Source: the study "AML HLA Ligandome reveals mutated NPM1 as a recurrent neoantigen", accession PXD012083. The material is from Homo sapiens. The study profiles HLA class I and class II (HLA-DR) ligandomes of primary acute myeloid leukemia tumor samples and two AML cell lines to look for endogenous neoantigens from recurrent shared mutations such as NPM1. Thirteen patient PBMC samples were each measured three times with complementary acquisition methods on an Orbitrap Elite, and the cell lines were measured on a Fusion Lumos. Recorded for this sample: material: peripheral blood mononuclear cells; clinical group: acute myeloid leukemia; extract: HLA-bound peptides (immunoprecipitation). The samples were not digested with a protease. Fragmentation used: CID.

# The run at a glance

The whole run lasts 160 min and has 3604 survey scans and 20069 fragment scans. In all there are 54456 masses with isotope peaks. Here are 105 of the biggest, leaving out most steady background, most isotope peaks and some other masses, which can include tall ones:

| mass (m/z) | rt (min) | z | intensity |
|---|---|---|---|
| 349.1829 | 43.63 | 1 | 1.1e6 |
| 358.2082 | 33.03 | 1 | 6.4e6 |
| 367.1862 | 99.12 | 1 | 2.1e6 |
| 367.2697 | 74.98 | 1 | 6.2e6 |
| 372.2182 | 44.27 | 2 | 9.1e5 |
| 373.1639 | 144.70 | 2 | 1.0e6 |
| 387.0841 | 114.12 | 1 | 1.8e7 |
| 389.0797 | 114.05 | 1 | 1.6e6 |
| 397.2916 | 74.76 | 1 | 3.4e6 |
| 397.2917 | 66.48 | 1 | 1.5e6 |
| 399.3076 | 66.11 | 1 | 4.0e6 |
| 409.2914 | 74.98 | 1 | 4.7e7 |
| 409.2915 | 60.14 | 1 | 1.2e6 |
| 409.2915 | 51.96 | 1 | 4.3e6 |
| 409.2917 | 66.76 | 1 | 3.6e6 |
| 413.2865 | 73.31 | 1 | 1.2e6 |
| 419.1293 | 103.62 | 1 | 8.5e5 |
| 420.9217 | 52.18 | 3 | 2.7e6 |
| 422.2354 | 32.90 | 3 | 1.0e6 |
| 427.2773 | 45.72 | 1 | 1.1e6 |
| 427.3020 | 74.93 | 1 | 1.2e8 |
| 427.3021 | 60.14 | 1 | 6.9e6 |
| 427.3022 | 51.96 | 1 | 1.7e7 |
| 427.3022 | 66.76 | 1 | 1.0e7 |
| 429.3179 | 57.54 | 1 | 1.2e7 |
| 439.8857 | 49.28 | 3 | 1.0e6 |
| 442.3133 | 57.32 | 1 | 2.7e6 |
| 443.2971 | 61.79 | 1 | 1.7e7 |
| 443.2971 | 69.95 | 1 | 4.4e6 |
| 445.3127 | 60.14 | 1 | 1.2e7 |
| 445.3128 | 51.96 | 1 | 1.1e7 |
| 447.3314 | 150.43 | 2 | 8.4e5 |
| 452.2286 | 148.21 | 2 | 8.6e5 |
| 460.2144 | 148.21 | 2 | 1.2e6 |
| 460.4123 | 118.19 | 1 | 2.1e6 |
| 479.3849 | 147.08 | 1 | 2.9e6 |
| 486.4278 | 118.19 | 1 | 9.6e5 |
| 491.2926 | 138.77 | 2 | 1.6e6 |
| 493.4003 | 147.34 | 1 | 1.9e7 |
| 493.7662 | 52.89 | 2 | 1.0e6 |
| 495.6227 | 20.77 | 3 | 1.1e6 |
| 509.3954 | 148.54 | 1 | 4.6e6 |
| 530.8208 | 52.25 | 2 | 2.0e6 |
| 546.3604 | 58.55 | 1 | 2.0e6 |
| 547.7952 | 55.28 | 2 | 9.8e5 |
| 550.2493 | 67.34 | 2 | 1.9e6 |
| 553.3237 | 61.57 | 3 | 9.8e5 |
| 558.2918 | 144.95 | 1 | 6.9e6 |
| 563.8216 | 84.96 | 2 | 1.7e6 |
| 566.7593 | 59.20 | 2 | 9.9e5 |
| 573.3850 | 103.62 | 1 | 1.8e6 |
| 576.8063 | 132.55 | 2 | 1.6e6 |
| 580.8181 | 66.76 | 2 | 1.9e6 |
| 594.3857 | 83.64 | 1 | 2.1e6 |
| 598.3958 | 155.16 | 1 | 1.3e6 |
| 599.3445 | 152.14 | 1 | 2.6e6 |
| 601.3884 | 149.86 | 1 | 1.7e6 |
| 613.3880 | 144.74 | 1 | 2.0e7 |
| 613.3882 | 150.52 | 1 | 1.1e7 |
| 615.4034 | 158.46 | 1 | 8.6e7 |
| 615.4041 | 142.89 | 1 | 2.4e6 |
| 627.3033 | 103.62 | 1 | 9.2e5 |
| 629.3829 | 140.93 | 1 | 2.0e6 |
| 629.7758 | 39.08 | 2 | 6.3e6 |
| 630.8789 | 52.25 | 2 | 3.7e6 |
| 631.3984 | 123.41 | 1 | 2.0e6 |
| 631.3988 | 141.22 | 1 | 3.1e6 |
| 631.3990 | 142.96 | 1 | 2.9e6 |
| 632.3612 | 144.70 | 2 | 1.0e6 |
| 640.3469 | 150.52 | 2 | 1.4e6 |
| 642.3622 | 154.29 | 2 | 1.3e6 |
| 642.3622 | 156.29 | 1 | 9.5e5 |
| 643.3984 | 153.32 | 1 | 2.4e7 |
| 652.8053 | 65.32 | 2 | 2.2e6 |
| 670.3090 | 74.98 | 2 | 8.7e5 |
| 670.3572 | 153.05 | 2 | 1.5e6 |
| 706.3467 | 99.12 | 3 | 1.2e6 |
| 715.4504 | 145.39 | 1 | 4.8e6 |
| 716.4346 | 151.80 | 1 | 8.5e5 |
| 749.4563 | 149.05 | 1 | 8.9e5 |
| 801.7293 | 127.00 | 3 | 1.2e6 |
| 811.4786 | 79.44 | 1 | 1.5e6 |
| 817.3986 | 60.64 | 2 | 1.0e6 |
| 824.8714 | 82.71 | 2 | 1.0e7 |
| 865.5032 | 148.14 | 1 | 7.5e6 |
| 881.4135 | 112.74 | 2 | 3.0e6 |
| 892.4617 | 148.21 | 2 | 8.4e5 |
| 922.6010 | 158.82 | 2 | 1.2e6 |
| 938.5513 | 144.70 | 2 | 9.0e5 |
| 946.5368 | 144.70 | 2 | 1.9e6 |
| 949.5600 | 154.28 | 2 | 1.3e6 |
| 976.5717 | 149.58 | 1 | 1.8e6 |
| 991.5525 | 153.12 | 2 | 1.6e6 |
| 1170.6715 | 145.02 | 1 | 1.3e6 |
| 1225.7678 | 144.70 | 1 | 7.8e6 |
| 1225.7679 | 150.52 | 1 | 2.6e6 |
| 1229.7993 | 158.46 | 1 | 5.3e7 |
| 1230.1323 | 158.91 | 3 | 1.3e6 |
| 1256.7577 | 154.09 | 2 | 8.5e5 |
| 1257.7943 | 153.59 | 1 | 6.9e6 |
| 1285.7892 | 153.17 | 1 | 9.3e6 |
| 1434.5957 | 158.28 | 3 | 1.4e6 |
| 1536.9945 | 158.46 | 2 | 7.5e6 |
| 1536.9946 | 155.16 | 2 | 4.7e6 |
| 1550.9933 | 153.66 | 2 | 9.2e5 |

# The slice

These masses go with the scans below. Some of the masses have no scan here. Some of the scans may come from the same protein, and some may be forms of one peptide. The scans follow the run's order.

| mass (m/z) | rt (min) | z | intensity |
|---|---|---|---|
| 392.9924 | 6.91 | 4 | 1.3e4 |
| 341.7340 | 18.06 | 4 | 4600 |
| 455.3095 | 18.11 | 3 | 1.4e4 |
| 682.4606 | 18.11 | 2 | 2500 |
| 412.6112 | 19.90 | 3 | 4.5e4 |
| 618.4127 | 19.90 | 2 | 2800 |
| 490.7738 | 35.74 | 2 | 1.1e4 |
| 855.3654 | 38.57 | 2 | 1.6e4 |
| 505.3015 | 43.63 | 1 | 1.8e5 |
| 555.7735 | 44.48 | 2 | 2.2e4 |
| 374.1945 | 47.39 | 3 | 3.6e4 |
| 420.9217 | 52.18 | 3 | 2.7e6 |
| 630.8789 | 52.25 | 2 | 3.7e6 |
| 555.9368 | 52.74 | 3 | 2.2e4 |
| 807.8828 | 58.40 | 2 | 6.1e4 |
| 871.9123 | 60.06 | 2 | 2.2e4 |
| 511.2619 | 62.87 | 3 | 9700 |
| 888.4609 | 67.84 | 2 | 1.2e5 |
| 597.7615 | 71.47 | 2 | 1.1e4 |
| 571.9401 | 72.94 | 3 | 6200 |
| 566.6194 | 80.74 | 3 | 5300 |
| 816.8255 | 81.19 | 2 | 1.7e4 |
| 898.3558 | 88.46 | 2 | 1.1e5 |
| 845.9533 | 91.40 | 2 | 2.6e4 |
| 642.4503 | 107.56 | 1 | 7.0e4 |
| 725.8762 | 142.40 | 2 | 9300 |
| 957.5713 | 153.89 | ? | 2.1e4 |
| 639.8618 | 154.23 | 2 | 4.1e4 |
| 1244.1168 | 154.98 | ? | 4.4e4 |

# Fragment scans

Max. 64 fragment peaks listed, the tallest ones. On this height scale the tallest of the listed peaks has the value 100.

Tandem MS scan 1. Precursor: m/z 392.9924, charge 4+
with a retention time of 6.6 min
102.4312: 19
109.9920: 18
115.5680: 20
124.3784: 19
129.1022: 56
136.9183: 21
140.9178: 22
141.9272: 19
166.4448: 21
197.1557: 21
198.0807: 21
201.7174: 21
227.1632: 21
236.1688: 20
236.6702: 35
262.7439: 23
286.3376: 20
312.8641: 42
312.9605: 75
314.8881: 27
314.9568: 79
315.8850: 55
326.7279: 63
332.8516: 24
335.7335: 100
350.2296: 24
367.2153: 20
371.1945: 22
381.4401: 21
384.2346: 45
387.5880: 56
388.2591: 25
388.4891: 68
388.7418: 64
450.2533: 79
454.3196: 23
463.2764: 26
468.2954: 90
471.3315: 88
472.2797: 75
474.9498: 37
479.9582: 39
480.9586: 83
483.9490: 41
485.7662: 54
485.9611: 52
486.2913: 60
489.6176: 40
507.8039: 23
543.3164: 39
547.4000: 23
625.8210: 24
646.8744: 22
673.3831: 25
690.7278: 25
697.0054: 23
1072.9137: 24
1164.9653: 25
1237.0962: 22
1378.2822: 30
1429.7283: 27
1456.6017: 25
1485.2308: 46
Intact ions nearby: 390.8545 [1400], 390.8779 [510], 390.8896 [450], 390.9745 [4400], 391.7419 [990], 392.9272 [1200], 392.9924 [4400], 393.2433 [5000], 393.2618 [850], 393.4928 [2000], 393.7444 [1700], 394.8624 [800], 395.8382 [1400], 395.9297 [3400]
Annotated peaks: {"471.3315": "y4", "236.1688": "y4++", "335.7335": "y6++", "472.2797": "y9++", "507.8039": "y10++", "543.3164": "y11++", "485.9611": "y14+++", "450.2533": "b9++", "485.7662": "b10++", "474.9498": "b14+++", "129.1022": "y1-H2O", "463.2764": "y9-H2O++", "388.4891": "prec-H2O++++", "388.7418": "prec-NH3++++", "486.2913": "y14+++ isotope"}
Peptide call: LNKKAASGEAKPKVK
Confidence: 99%
Protein: Histone H1.2 (H1-2, P16403)

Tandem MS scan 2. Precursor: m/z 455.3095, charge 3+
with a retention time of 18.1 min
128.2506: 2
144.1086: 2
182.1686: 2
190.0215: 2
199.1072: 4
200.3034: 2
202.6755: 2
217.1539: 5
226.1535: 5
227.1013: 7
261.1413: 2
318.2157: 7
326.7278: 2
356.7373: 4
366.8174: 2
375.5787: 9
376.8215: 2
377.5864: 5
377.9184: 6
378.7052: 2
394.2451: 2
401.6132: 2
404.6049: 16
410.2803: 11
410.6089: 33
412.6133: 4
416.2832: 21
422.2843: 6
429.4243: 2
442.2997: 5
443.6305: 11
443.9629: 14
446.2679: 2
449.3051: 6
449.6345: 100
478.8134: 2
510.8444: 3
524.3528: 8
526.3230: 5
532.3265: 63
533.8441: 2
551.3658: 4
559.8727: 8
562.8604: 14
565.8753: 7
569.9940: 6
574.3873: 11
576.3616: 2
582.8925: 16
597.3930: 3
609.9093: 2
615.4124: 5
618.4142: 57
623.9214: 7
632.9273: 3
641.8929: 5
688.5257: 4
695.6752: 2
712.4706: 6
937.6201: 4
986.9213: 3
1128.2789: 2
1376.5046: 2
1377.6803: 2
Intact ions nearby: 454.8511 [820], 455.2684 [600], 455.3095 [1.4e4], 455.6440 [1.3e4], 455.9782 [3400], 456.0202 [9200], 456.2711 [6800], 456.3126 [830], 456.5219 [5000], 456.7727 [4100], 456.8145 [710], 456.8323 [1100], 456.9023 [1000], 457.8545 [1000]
Annotated peaks: {"217.1539": "y2", "442.2997": "y4", "712.4706": "y7", "356.7373": "y7++", "937.6201": "y9", "582.8925": "y11++", "618.4142": "y12++", "412.6133": "y12+++", "524.3528": "b5", "326.7278": "b6++", "574.3873": "b11++", "623.9214": "b12++", "609.9093": "y12-NH3++", "410.2803": "b4-NH3", "318.2157": "b6-NH3++", "565.8753": "b11-NH3++", "615.4124": "b12-NH3++", "449.3051": "prec-H2O+++", "449.6345": "prec-NH3+++", "226.1535": "internal KP"}
Peptide call: KAVKPKAAKPKVV
Confidence: 99%
Protein: Histone H1.2 (H1-2, P16403)

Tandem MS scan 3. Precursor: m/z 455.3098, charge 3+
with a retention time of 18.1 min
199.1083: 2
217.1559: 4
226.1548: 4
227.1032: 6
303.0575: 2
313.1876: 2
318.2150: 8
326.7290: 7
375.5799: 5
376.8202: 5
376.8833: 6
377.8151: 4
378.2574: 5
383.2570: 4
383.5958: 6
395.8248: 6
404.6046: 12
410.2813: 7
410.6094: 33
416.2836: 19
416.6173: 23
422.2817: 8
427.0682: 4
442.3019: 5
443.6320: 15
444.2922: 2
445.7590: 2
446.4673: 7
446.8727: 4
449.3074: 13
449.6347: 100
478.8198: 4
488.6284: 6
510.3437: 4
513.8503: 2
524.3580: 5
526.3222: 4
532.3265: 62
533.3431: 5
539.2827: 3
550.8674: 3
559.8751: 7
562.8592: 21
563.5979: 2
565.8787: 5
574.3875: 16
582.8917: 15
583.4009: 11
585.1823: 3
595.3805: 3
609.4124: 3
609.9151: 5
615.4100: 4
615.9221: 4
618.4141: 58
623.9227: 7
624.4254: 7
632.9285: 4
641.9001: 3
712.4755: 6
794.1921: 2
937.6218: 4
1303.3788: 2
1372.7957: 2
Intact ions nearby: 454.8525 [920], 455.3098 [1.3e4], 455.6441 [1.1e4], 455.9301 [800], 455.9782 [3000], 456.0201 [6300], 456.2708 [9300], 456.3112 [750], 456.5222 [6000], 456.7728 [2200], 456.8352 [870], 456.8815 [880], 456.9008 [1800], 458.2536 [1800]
The same precursor as scan 2 and at about the same time. The peaks in common include that scan's b11++, b12++, y2, y4, y7, y9, y11++ and y12++.
Annotated peaks: {"217.1559": "y2", "442.3019": "y4", "712.4755": "y7", "937.6218": "y9", "582.8917": "y11++", "618.4141": "y12++", "524.3580": "b5", "326.7290": "b6++", "510.3437": "b10++", "574.3875": "b11++", "623.9227": "b12++", "410.2813": "b4-NH3", "318.2150": "b6-NH3++", "565.8787": "b11-NH3++", "615.4100": "b12-NH3++", "449.3074": "prec-H2O+++", "449.6347": "prec-NH3+++", "226.1548": "internal KP", "624.4254": "b12++ isotope"}
Peptide call: KAVKPKAAKPKVV
Confidence: 99%
Protein: Histone H1.2 (H1-2, P16403)

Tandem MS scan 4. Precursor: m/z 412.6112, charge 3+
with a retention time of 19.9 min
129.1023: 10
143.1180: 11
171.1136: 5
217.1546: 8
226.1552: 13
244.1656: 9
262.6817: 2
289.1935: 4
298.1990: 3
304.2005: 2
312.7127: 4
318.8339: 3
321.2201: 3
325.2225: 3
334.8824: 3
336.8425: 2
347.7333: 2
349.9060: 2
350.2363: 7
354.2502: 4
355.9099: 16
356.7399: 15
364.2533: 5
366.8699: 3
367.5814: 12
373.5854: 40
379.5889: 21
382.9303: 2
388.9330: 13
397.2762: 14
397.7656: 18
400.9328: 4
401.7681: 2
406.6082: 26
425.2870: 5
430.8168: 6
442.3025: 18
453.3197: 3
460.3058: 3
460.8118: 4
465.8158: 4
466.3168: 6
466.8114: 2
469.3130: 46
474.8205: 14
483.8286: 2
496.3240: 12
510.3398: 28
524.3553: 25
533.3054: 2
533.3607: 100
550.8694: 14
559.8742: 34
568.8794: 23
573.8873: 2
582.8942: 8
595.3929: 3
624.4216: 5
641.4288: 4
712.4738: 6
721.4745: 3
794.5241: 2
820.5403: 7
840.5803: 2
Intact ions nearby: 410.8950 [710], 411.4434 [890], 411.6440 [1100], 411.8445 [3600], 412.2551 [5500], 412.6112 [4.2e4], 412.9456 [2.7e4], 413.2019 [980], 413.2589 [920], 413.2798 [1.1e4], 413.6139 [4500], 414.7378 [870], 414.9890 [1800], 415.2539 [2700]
Compared with scan 2, the neutral mass is about 128.09 Da lighter. Shared peaks include that scan's y2, y4, y7, y7++ and y11++. Shifted by that mass, divided by the ion's charge: that scan's b6++ to 262.6817 (b5++ here), b11++ to 510.3398 (b10++ here), b12++ to 559.8742 (b11++ here).
Annotated peaks: {"217.1546": "y2", "442.3025": "y4", "641.4288": "y6", "321.2201": "y6++", "712.4738": "y7", "356.7399": "y7++", "469.3130": "y9++", "533.3607": "y10++", "355.9099": "y10+++", "582.8942": "y11++", "388.9330": "y11+++", "171.1136": "b2", "524.3553": "b5", "262.6817": "b5++", "595.3929": "b6", "298.1990": "b6++", "794.5241": "b8", "397.7656": "b8++", "510.3398": "b10++", "559.8742": "b11++", "289.1935": "b6-H2O++", "550.8694": "b11-H2O++", "143.1180": "a2", "406.6082": "prec-H2O+++", "226.1552": "internal KP", "325.2225": "internal VKP", "354.2502": "internal KPK", "425.2870": "internal KPKA", "453.3197": "internal VKPK", "496.3240": "internal PKAAK"}
Peptide call: AVKPKAAKPKVV
Confidence: 99%
Protein: Histone H1.2 (H1-2, P16403)

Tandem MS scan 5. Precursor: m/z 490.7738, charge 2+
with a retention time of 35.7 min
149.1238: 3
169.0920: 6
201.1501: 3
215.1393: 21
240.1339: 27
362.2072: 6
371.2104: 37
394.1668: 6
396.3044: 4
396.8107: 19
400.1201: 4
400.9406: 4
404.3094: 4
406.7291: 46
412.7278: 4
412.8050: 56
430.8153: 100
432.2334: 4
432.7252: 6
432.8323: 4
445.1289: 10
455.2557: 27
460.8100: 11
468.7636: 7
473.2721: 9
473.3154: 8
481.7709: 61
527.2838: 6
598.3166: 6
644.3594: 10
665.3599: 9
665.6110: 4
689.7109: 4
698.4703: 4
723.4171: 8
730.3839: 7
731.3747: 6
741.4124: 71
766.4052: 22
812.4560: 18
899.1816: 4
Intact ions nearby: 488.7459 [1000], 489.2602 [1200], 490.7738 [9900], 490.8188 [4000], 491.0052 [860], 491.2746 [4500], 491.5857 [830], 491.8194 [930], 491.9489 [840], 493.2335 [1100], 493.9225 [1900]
Annotated peaks: {"215.1393": "y2", "644.3594": "y6", "741.4124": "y7", "371.2104": "y7++", "812.4560": "y8", "406.7291": "y8++", "455.2557": "y9++", "240.1339": "b3", "665.3599": "b7", "766.4052": "b8", "432.2334": "b9++", "362.2072": "y7-H2O++", "481.7709": "prec-H2O++", "527.2838": "internal PAEKT"}
Peptide call: APAPAEKTPV
Confidence: 99%
Protein: Histone H1.4 (H1-4, P10412)

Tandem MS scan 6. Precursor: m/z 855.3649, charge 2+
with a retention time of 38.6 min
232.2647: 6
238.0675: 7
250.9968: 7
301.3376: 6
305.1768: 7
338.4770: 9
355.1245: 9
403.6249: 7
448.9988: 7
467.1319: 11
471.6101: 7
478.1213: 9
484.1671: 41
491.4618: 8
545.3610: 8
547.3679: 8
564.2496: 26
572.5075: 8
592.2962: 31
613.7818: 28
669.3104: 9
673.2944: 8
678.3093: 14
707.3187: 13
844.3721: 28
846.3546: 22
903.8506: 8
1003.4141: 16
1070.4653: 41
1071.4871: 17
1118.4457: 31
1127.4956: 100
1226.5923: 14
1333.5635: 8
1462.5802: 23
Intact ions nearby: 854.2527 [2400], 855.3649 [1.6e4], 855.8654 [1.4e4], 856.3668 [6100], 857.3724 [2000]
Annotated peaks: {"592.2962": "y5", "707.3187": "y6", "844.3721": "y7", "1070.4653": "y9", "1127.4956": "y10", "564.2496": "y10++", "613.7818": "y11++", "678.3093": "y12++", "355.1245": "b3", "484.1671": "b4", "1003.4141": "b9", "1118.4457": "b10", "1462.5802": "b13", "669.3104": "y12-H2O++", "467.1319": "b4-NH3", "846.3546": "prec-H2O++"}
Peptide call: (pyro)-QNEEVGPEHDSQETK
Confidence: 99%
Protein: CapZ-interacting protein (RCSD1, Q6JBY9)

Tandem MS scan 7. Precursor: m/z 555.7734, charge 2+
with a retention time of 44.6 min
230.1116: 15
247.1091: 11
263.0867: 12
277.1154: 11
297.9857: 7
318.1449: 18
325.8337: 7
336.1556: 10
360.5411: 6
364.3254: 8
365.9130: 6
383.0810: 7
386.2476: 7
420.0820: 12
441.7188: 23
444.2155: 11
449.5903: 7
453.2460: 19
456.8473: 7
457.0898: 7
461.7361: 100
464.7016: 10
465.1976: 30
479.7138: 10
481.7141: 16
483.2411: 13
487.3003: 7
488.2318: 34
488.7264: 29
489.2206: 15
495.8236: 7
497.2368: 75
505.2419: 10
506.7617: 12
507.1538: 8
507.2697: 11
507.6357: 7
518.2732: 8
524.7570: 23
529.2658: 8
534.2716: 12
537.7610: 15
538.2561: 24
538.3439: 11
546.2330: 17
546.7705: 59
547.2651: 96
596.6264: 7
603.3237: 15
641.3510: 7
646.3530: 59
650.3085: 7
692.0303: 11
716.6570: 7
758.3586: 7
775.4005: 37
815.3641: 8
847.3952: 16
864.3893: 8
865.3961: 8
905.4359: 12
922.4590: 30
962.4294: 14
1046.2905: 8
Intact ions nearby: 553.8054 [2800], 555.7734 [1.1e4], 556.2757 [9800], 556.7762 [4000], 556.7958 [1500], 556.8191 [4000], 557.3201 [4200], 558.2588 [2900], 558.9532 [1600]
Annotated peaks: {"646.3530": "y6", "775.4005": "y7", "922.4590": "y8", "461.7361": "y8++", "505.2419": "y9++", "336.1556": "b3", "465.1976": "b4", "650.3085": "b6", "865.3961": "b8", "497.2368": "b9++", "444.2155": "y4-NH3", "758.3586": "y7-NH3", "905.4359": "y8-NH3", "318.1449": "b3-H2O", "847.3952": "b8-H2O", "488.2318": "b9-H2O++", "488.7264": "b9-NH3++", "546.7705": "prec-H2O++", "547.2651": "prec-NH3++"}
Peptide call: TSFEGKTNQV
Confidence: 99%
Protein: RUN and FYVE domain-containing protein 1 (RUFY1, Q96T51)

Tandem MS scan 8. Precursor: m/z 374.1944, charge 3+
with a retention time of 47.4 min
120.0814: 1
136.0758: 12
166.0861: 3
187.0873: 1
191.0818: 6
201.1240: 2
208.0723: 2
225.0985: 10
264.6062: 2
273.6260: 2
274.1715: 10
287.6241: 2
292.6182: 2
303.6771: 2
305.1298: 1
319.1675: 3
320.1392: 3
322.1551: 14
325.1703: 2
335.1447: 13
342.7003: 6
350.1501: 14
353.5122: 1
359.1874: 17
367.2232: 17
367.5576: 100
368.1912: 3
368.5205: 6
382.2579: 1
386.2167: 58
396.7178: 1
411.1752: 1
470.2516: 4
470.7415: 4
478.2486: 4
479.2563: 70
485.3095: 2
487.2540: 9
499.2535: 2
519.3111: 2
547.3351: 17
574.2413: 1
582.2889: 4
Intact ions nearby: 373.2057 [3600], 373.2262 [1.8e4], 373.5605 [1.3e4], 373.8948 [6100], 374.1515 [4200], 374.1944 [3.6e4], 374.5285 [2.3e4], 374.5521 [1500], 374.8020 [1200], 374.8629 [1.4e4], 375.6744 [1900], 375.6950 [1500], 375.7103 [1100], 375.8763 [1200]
Annotated peaks: {"166.0861": "y1", "547.3351": "y4", "274.1715": "y4++", "342.7003": "y5++", "386.2167": "y6++", "479.2563": "y7++", "350.1501": "b2", "574.2413": "b4", "287.6241": "b4++", "478.2486": "b7++", "470.2516": "y7-H2O++", "470.7415": "y7-NH3++", "322.1551": "a2", "368.1912": "prec-H2O+++", "368.5205": "prec-NH3+++", "225.0985": "internal SH", "382.2579": "internal PRK", "411.1752": "internal WSH", "519.3111": "internal HPRK", "120.0814": "imm(F)", "136.0758": "imm(Y)"}
Peptide call: YWSHPRKF
Confidence: 99%
Protein: Small ribosomal subunit protein uS14 (RPS29, P62273)

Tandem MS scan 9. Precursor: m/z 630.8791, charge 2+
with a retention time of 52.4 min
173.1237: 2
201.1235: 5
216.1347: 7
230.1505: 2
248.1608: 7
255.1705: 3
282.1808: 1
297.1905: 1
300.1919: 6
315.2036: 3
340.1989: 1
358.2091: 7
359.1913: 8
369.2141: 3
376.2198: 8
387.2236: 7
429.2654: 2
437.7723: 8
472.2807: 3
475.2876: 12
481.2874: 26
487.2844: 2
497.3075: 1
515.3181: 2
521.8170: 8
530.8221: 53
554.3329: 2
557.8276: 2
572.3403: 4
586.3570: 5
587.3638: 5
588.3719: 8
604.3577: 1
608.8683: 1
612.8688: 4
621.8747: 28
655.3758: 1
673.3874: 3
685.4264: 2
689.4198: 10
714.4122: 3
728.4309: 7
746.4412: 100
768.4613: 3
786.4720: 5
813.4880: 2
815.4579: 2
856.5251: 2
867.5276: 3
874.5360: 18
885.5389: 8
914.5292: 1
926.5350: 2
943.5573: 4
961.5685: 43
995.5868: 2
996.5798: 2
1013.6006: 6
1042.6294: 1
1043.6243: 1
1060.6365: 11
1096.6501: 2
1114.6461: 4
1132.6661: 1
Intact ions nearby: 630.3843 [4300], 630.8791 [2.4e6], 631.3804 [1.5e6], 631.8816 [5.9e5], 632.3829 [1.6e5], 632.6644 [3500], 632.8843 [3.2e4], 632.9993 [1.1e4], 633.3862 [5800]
Annotated peaks: {"248.1608": "y2", "376.2198": "y3", "475.2876": "y4", "588.3719": "y5", "689.4198": "y6", "746.4412": "y7", "874.5360": "y8", "437.7723": "y8++", "961.5685": "y9", "481.2874": "y9++", "1060.6365": "y10", "530.8221": "y10++", "587.3638": "y11++", "201.1235": "b2", "300.1919": "b3", "387.2236": "b4", "515.3181": "b5", "572.3403": "b6", "673.3874": "b7", "786.4720": "b8", "885.5389": "b9", "1013.6006": "b10", "1114.6461": "b11", "557.8276": "b11++", "230.1505": "y2-H2O", "358.2091": "y3-H2O", "359.1913": "y3-NH3", "728.4309": "y7-H2O", "856.5251": "y8-H2O", "943.5573": "y9-H2O", "472.2807": "y9-H2O++", "1042.6294": "y10-H2O", "521.8170": "y10-H2O++", "282.1808": "b3-H2O", "369.2141": "b4-H2O", "497.3075": "b5-H2O", "554.3329": "b6-H2O", "655.3758": "b7-H2O", "768.4613": "b8-H2O", "867.5276": "b9-H2O", "995.5868": "b10-H2O", "996.5798": "b10-NH3", "621.8747": "prec-H2O++", "216.1347": "internal SK", "297.1905": "internal VSK-H2O", "315.2036": "internal VSK", "1043.6243": "y10-H2O isotope"}
Peptide call: SLVSKGTLVQTK
Confidence: 99%
Protein: Histone H1.2 (H1-2, P16403) (or a close relative)

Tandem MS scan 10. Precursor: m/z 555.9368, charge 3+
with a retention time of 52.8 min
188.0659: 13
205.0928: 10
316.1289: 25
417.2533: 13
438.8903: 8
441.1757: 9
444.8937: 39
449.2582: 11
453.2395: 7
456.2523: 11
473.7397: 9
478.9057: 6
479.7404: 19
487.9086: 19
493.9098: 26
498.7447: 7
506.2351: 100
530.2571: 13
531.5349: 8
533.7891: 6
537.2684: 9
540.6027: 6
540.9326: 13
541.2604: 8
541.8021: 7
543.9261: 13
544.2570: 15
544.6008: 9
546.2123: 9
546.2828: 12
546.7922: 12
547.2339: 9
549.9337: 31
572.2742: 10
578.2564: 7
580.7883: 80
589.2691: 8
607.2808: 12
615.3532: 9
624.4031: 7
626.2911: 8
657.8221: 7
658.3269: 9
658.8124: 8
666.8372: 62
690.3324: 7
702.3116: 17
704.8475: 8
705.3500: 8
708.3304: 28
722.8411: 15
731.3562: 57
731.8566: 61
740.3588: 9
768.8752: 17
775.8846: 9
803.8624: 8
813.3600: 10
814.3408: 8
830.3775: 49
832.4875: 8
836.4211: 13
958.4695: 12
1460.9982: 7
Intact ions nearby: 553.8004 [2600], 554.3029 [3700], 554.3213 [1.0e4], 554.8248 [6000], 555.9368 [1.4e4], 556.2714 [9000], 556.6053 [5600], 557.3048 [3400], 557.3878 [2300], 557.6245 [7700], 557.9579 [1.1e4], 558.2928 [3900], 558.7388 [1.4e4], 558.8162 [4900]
Annotated peaks: {"546.2123": "y4", "702.3116": "y5", "830.3775": "y6", "958.4695": "y7", "479.7404": "y7++", "530.2571": "y8++", "580.7883": "y9++", "506.2351": "b4", "607.2808": "b5", "708.3304": "b6", "836.4211": "b7", "666.8372": "b11++", "731.3562": "b12++", "316.1289": "y2-H2O", "813.3600": "y6-NH3", "572.2742": "y9-NH3++", "589.2691": "b5-H2O", "473.7397": "b8-H2O++", "657.8221": "b11-H2O++", "658.3269": "b11-NH3++", "722.8411": "b12-NH3++", "549.9337": "prec-H2O+++", "731.8566": "b12++ isotope"}
Peptide call: RAYDTTKQRPDEW
Confidence: 99%
Protein: Phospholipid-transporting ATPase IA (ATP8A1, Q9Y2Q0)

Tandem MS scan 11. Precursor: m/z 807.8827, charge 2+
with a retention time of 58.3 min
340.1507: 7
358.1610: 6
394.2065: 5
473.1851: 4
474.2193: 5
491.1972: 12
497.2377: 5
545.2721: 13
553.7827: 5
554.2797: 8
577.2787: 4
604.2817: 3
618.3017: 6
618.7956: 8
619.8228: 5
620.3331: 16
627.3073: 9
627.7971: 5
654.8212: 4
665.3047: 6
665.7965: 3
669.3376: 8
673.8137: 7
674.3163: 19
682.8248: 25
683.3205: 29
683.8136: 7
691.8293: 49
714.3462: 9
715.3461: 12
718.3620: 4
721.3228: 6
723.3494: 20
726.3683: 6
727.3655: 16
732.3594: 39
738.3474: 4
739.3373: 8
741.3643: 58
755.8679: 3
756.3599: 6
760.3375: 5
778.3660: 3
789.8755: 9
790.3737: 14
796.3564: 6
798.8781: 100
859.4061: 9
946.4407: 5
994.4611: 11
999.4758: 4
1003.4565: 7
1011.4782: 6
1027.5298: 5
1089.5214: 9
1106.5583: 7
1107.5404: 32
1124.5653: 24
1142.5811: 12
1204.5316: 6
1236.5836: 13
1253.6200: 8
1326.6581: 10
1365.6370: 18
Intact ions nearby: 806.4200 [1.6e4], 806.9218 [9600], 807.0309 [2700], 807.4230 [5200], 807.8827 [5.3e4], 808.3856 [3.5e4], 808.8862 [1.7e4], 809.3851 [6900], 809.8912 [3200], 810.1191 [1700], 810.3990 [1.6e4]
Annotated peaks: {"491.1972": "y4", "604.2817": "y5", "859.4061": "y8", "946.4407": "y9", "1003.4565": "y10", "1204.5316": "y13", "715.3461": "y15++", "669.3376": "b8", "756.3599": "b9", "1011.4782": "b12", "1124.5653": "b13", "1253.6200": "b14", "627.3073": "b14++", "691.8293": "b15++", "741.3643": "b16++", "473.1851": "y4-H2O", "394.2065": "b4-NH3", "738.3474": "b9-H2O", "739.3373": "b9-NH3", "796.3564": "b10-NH3", "994.4611": "b12-NH3", "497.2377": "b12-H2O++", "1106.5583": "b13-H2O", "1107.5404": "b13-NH3", "553.7827": "b13-H2O++", "554.2797": "b13-NH3++", "1236.5836": "b14-NH3", "618.3017": "b14-H2O++", "618.7956": "b14-NH3++", "1365.6370": "b15-NH3", "682.8248": "b15-H2O++", "683.3205": "b15-NH3++", "732.3594": "b16-H2O++", "798.8781": "prec-H2O++", "340.1507": "internal EEV-H2O", "358.1610": "internal EEV"}
Peptide call: QGPKGGSGSGPTIEEVD
Confidence: 99%
Protein: Heat shock 70 kDa protein 1A (HSPA1A, P0DMV8)

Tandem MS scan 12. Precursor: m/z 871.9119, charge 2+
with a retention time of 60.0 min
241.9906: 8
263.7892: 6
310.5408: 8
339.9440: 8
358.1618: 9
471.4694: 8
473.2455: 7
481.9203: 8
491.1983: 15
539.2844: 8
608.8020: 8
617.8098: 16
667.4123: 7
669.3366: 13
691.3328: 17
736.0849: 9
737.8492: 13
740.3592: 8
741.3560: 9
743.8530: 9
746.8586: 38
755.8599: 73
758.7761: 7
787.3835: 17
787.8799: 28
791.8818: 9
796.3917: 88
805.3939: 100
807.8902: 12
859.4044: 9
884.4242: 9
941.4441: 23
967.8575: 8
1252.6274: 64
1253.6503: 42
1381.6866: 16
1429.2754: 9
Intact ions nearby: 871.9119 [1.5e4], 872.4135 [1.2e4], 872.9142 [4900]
Relative to scan 11, this peptide measures about 128.06 Da heavier. Shared peaks include scan 11's y4 and y8. Shifted by that mass, divided by the ion's charge: that scan's b9 to 884.4242 (b11 here), b13 to 1252.6274 (b15 here), b14++ to 691.3328 (b16++ here), b15++ to 755.8599 (b17++ here), b16++ to 805.3939 (b18++ here).
Annotated peaks: {"491.1983": "y4", "859.4044": "y8", "743.8530": "y16++", "807.8902": "y17++", "884.4242": "b11", "941.4441": "b12", "1252.6274": "b15", "691.3328": "b16++", "755.8599": "b17++", "805.3939": "b18++", "617.8098": "b15-H2O++", "746.8586": "b17-H2O++", "796.3917": "b18-H2O++", "358.1618": "internal EEV"}
Peptide call: GAQGPKGGSGSGPTIEEVD
Confidence: 99%
Protein: Heat shock 70 kDa protein 1A (HSPA1A, P0DMV8)

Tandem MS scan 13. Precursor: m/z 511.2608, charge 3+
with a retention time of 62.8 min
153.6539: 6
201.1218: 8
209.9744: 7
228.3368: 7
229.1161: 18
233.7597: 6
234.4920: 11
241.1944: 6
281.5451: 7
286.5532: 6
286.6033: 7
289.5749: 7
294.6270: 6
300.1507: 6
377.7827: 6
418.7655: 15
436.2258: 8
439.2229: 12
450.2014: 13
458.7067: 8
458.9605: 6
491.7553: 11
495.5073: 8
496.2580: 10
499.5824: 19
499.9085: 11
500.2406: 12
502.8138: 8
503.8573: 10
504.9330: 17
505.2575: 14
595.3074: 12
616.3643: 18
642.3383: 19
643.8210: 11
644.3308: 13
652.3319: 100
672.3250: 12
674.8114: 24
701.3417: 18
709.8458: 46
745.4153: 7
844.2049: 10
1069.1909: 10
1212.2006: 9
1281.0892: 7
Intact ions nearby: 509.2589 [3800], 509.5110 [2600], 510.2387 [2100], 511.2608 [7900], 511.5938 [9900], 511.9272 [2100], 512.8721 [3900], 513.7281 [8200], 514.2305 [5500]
Annotated peaks: {"616.3643": "y6", "745.4153": "y7", "595.3074": "y11++", "652.3319": "y12++", "709.8458": "y13++", "229.1161": "b2", "458.7067": "b8++", "672.3250": "b12++", "300.1507": "y3-H2O", "643.8210": "y12-NH3++", "701.3417": "y13-NH3++", "450.2014": "b8-NH3++", "201.1218": "a2", "505.2575": "prec-H2O+++"}
Peptide call: LDNSRSNEGKLEGL
Confidence: 90%
Protein: Acidic leucine-rich nuclear phosphoprotein 32 family member A (ANP32A, P39687)

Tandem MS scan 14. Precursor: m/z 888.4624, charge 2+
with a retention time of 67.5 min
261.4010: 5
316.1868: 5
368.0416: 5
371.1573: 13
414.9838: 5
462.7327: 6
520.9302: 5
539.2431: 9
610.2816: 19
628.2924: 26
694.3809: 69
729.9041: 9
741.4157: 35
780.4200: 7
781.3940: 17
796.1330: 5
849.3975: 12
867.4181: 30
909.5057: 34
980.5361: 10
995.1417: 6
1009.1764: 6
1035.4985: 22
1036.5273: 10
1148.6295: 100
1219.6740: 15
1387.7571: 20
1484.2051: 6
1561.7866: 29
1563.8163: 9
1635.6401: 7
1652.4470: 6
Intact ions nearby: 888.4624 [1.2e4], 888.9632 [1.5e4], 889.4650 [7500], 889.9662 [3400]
Against scan 5, the neutral mass is about 795.38 Da heavier. Recurring here: that scan's y7. Moved by the same mass: scan 5's b3 to 1035.4985 (b12 here), b8 to 1561.7866 (b17 here).
Annotated peaks: {"316.1868": "y3", "741.4157": "y7", "909.5057": "y9", "980.5361": "y10", "1148.6295": "y12", "1219.6740": "y13", "1387.7571": "y15", "694.3809": "y15++", "729.9041": "y16++", "780.4200": "y17++", "628.2924": "b7", "867.4181": "b10", "1035.4985": "b12", "1561.7866": "b17", "781.3940": "b17++", "371.1573": "b4-H2O", "539.2431": "b6-H2O", "610.2816": "b7-H2O"}
Peptide call: SETAPAAPAAPAPAEKTPV
Confidence: 99%
Protein: Histone H1.4 (H1-4, P10412)

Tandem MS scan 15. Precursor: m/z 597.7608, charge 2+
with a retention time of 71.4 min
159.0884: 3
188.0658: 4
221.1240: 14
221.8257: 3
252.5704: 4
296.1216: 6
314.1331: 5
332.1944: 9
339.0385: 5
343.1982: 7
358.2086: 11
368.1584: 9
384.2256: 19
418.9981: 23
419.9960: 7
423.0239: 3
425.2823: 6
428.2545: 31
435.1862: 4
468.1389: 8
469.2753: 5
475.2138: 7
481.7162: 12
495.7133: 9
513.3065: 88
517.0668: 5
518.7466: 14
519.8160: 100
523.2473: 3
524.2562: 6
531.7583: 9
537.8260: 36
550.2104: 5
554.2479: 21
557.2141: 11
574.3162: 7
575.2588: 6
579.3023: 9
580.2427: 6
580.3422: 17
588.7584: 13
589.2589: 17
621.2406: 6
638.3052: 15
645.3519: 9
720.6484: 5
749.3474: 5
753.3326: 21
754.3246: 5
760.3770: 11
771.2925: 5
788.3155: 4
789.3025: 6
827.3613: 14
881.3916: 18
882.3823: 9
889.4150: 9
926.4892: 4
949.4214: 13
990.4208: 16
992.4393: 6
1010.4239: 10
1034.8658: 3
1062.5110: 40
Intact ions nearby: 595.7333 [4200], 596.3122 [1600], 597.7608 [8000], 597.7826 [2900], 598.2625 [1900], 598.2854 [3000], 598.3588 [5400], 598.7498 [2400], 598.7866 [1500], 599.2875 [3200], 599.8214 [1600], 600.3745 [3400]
Annotated peaks: {"368.1584": "y2", "524.2562": "y3", "638.3052": "y4", "753.3326": "y5", "881.3916": "y6", "1010.4239": "y7", "554.2479": "y8++", "314.1331": "b3", "557.2141": "b5", "827.3613": "b7", "990.4208": "b8", "495.7133": "b8++", "992.4393": "y7-H2O", "296.1216": "b3-H2O", "588.7584": "prec-H2O++", "589.2589": "prec-NH3++", "159.0884": "imm(W)"}
Peptide call: SPEQDNRYW
Confidence: 99%
Protein: Microtubule-associated protein 1A (MAP1A, P78559)

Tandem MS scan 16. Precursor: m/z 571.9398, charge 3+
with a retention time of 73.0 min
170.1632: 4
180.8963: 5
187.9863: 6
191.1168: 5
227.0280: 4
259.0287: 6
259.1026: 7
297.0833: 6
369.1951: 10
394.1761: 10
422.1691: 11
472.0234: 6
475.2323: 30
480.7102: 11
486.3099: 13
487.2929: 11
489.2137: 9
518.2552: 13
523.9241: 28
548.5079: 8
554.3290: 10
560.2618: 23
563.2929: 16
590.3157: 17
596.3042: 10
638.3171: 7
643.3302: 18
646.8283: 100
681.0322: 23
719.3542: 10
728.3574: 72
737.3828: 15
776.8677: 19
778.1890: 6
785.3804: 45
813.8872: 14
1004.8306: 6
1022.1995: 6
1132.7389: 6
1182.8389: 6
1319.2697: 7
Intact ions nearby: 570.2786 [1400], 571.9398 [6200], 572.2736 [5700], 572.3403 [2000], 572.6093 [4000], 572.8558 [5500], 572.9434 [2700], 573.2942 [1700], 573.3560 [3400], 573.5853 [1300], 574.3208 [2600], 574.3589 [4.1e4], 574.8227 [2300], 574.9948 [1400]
Annotated peaks: {"590.3157": "y5", "737.3828": "y6", "369.1951": "y6++", "475.2323": "y8++", "596.3042": "y11++", "646.8283": "y12++", "728.3574": "y13++", "785.3804": "y14++", "523.9241": "y14+++", "813.8872": "y15++", "259.1026": "b3", "422.1691": "b4", "489.2137": "b10++", "638.3171": "y12-NH3++", "719.3542": "y13-H2O++", "776.8677": "y14-NH3++", "480.7102": "b10-NH3++"}
Peptide call: SGNYTKGGPDFSNLEK
Confidence: 99%
Protein: NudC domain-containing protein 2 (NUDCD2, Q8WVJ2)

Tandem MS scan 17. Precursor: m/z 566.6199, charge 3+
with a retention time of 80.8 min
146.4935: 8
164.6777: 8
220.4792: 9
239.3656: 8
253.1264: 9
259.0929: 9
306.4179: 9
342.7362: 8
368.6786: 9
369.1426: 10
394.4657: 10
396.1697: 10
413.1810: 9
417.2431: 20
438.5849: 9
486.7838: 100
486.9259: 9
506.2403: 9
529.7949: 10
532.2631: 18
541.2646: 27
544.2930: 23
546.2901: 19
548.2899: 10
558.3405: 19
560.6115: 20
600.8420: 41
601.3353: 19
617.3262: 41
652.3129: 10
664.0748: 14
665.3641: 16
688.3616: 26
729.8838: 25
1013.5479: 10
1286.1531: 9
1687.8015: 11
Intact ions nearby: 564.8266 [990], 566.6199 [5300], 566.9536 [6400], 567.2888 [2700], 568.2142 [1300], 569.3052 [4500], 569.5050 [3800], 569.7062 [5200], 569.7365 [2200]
Annotated peaks: {"417.2431": "y3", "546.2901": "y4", "617.3262": "y5", "688.3616": "y6", "486.7838": "y8++", "544.2930": "y9++", "600.8420": "y10++", "665.3641": "y11++", "729.8838": "y12++", "486.9259": "y12+++", "369.1426": "b3", "541.2646": "b9++", "532.2631": "b9-H2O++", "560.6115": "prec-H2O+++", "259.0929": "internal EE"}
Peptide call: (pyro)-QQEELDRKAAELER
Confidence: 99%
Protein: Secretory carrier-associated membrane protein 2 (SCAMP2, O15127)

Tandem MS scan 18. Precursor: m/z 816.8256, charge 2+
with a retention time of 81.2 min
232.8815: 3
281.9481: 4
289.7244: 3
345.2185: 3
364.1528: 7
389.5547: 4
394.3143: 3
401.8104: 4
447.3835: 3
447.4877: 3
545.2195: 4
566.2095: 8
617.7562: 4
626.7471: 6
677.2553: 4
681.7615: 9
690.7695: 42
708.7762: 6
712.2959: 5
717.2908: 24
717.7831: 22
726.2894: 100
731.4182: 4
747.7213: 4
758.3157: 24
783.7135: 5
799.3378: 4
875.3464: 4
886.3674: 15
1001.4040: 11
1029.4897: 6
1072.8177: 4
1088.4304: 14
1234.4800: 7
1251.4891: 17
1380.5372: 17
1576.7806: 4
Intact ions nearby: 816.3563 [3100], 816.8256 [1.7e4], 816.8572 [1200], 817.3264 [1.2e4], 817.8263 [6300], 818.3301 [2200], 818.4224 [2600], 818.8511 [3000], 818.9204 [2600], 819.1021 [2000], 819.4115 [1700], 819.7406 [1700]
Annotated peaks: {"545.2195": "y4", "875.3464": "y7", "758.3157": "b7", "886.3674": "b8", "1001.4040": "b9", "1088.4304": "b10", "1251.4891": "b11", "1380.5372": "b12", "690.7695": "b12++", "726.2894": "b13++", "364.1528": "y3-H2O", "1234.4800": "b11-NH3", "681.7615": "b12-H2O++", "717.2908": "b13-H2O++", "717.7831": "b13-NH3++"}
Peptide call: DYGHGEVQDSYEAY
Confidence: 99%
Protein: KH domain-containing, RNA-binding, signal transduction-associated protein 1 (KHDRBS1, Q07666)

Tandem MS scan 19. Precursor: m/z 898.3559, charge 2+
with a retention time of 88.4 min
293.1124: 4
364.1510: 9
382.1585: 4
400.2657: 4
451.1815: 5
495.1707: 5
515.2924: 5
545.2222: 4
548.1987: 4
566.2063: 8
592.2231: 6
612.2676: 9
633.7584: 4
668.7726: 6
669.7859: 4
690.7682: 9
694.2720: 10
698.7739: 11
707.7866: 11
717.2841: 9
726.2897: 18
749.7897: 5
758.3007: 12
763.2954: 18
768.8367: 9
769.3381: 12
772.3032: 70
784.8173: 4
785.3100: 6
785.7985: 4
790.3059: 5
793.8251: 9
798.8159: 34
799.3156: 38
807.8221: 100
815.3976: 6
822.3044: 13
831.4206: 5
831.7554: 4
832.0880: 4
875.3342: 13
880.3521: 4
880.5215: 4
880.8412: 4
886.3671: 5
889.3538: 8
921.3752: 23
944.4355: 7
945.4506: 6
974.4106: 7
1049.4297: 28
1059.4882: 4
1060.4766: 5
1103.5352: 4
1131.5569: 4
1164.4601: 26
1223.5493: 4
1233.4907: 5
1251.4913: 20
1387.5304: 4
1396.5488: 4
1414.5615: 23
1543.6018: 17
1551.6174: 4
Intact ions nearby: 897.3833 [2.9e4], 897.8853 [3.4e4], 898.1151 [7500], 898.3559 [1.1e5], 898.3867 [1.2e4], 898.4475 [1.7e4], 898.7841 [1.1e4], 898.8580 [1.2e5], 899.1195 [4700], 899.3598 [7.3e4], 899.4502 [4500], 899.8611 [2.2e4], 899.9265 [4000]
Relative to scan 18, this peptide measures about 163.06 Da heavier. The peaks in common include scan 18's y4 and y7. Moved by the same mass: scan 18's b7 to 921.3752 (b8 here), b8 to 1049.4297 (b9 here), b9 to 1164.4601 (b10 here), b10 to 1251.4913 (b11 here), b11 to 1414.5615 (b12 here).
Annotated peaks: {"382.1585": "y3", "545.2222": "y4", "875.3342": "y7", "974.4106": "y8", "822.3044": "b7", "921.3752": "b8", "1049.4297": "b9", "1164.4601": "b10", "1251.4913": "b11", "1414.5615": "b12", "707.7866": "b12++", "1543.6018": "b13", "772.3032": "b13++", "807.8221": "b14++", "364.1510": "y3-H2O", "668.7726": "y12-H2O++", "1233.4907": "b11-H2O", "1396.5488": "b12-H2O", "698.7739": "b12-H2O++", "763.2954": "b13-H2O++", "798.8159": "b14-H2O++", "799.3156": "b14-NH3++", "889.3538": "prec-H2O++", "293.1124": "internal YE", "451.1815": "internal SYEA", "495.1707": "internal DSYE"}
Peptide call: YDYGHGEVQDSYEAY
Confidence: 99%
Protein: KH domain-containing, RNA-binding, signal transduction-associated protein 1 (KHDRBS1, Q07666)

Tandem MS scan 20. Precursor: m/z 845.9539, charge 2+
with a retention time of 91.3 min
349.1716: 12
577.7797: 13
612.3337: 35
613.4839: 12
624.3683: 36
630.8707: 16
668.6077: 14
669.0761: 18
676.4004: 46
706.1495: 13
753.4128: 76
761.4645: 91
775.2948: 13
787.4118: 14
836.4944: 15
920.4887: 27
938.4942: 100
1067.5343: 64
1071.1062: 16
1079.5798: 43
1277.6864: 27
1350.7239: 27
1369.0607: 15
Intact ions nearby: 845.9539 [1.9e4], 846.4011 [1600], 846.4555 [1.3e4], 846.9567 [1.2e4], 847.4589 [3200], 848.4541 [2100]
Annotated peaks: {"612.3337": "y6", "938.4942": "y9", "1067.5343": "y10", "624.3683": "b6", "753.4128": "b7", "1079.5798": "b10", "1277.6864": "b12", "920.4887": "y9-H2O"}
Peptide call: VLQPSVEPTQPTPQAV
Confidence: 90%
Protein: Secretory carrier-associated membrane protein 2 (SCAMP2, O15127)

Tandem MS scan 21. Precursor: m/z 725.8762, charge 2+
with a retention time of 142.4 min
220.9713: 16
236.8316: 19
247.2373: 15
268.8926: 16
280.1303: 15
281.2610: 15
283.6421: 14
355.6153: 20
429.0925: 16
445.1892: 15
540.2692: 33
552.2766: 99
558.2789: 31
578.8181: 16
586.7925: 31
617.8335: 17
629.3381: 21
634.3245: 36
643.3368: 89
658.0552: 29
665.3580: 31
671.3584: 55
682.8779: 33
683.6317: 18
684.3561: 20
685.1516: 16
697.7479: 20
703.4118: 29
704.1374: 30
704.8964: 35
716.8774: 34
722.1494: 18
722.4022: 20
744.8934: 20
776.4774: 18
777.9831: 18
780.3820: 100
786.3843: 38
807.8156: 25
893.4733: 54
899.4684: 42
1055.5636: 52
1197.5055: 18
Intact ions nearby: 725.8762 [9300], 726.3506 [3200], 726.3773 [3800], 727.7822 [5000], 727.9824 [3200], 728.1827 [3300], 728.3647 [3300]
Annotated peaks: {"552.2766": "y4", "665.3580": "y5", "780.3820": "y6", "893.4733": "y7", "617.8335": "y10++", "445.1892": "b4", "558.2789": "b5", "671.3584": "b6", "786.3843": "b7", "899.4684": "b8", "1055.5636": "b9", "578.8181": "b10++", "643.3368": "b11++", "540.2692": "b5-H2O", "634.3245": "b11-H2O++", "716.8774": "prec-H2O++"}
Peptide call: SEIDLLDIRTEF
Confidence: 99%
Protein: Annexin A3 (ANXA3, P12429)

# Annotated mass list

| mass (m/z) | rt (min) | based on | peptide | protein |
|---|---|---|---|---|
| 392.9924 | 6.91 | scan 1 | LNKKAASGEAKPKVK | H1-2 |
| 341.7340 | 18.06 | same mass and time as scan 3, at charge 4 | KAVKPKAAKPKVV | H1-2 |
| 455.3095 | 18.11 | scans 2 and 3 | KAVKPKAAKPKVV | H1-2 |
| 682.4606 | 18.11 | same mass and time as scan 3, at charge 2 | KAVKPKAAKPKVV | H1-2 |
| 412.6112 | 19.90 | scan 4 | AVKPKAAKPKVV | H1-2 |
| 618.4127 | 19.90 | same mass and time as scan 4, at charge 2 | AVKPKAAKPKVV | H1-2 |
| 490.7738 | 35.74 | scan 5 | APAPAEKTPV | H1-4 |
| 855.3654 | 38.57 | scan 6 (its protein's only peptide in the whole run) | (pyro)-QNEEVGPEHDSQETK | RCSD1 (rests on one peptide) |
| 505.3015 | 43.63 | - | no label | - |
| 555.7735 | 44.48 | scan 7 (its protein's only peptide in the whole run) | TSFEGKTNQV | RUFY1 (rests on one peptide) |
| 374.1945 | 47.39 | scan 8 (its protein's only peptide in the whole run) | YWSHPRKF | RPS29 (rests on one peptide) |
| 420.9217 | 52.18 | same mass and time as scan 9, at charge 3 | SLVSKGTLVQTK | H1-2 (or a close relative) |
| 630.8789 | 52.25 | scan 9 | SLVSKGTLVQTK | H1-2 (or a close relative) |
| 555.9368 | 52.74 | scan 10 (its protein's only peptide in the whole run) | RAYDTTKQRPDEW | ATP8A1 (rests on one peptide) |
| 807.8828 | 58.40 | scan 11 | QGPKGGSGSGPTIEEVD | HSPA1A |
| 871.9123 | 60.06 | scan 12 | GAQGPKGGSGSGPTIEEVD | HSPA1A |
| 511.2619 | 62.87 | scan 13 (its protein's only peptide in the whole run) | LDNSRSNEGKLEGL | ANP32A (rests on one peptide) |
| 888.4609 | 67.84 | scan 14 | SETAPAAPAAPAPAEKTPV | H1-4 |
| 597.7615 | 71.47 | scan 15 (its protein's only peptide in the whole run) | SPEQDNRYW | MAP1A (rests on one peptide) |
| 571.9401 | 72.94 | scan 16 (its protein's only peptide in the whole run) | SGNYTKGGPDFSNLEK | NUDCD2 (rests on one peptide) |
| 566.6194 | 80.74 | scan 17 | (pyro)-QQEELDRKAAELER | SCAMP2 |
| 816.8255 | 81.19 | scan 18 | DYGHGEVQDSYEAY | KHDRBS1 |
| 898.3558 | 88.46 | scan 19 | YDYGHGEVQDSYEAY | KHDRBS1 |
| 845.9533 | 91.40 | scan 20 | VLQPSVEPTQPTPQAV | SCAMP2 |
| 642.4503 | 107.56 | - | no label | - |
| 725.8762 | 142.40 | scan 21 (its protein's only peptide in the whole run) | SEIDLLDIRTEF | ANXA3 (rests on one peptide) |
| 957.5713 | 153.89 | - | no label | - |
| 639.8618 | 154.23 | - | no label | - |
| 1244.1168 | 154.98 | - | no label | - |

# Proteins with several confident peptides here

- Scans 1, 2, 3, 4 and 9: 4 peptides of Histone H1.2 (H1-2, P16403). These scans cover residues 86-97, 107-121 and 191-203 of its 213 residues. 1 of the peptides could also come from a close relative.
- Scans 5 and 14: 2 peptides of Histone H1.4 (H1-4, P10412). These scans cover residues 2-20 of its 219 residues.
- Scans 11 and 12: 2 peptides of Heat shock 70 kDa protein 1A (HSPA1A, P0DMV8). These scans cover residues 623-641 of its 641 residues.
- Scans 17 and 20: 2 peptides of Secretory carrier-associated membrane protein 2 (SCAMP2, O15127). These scans cover residues 62-77 and 88-101 of its 329 residues.
- Scans 18 and 19: 2 peptides of KH domain-containing, RNA-binding, signal transduction-associated protein 1 (KHDRBS1, Q07666). These scans cover residues 397-411 of its 443 residues.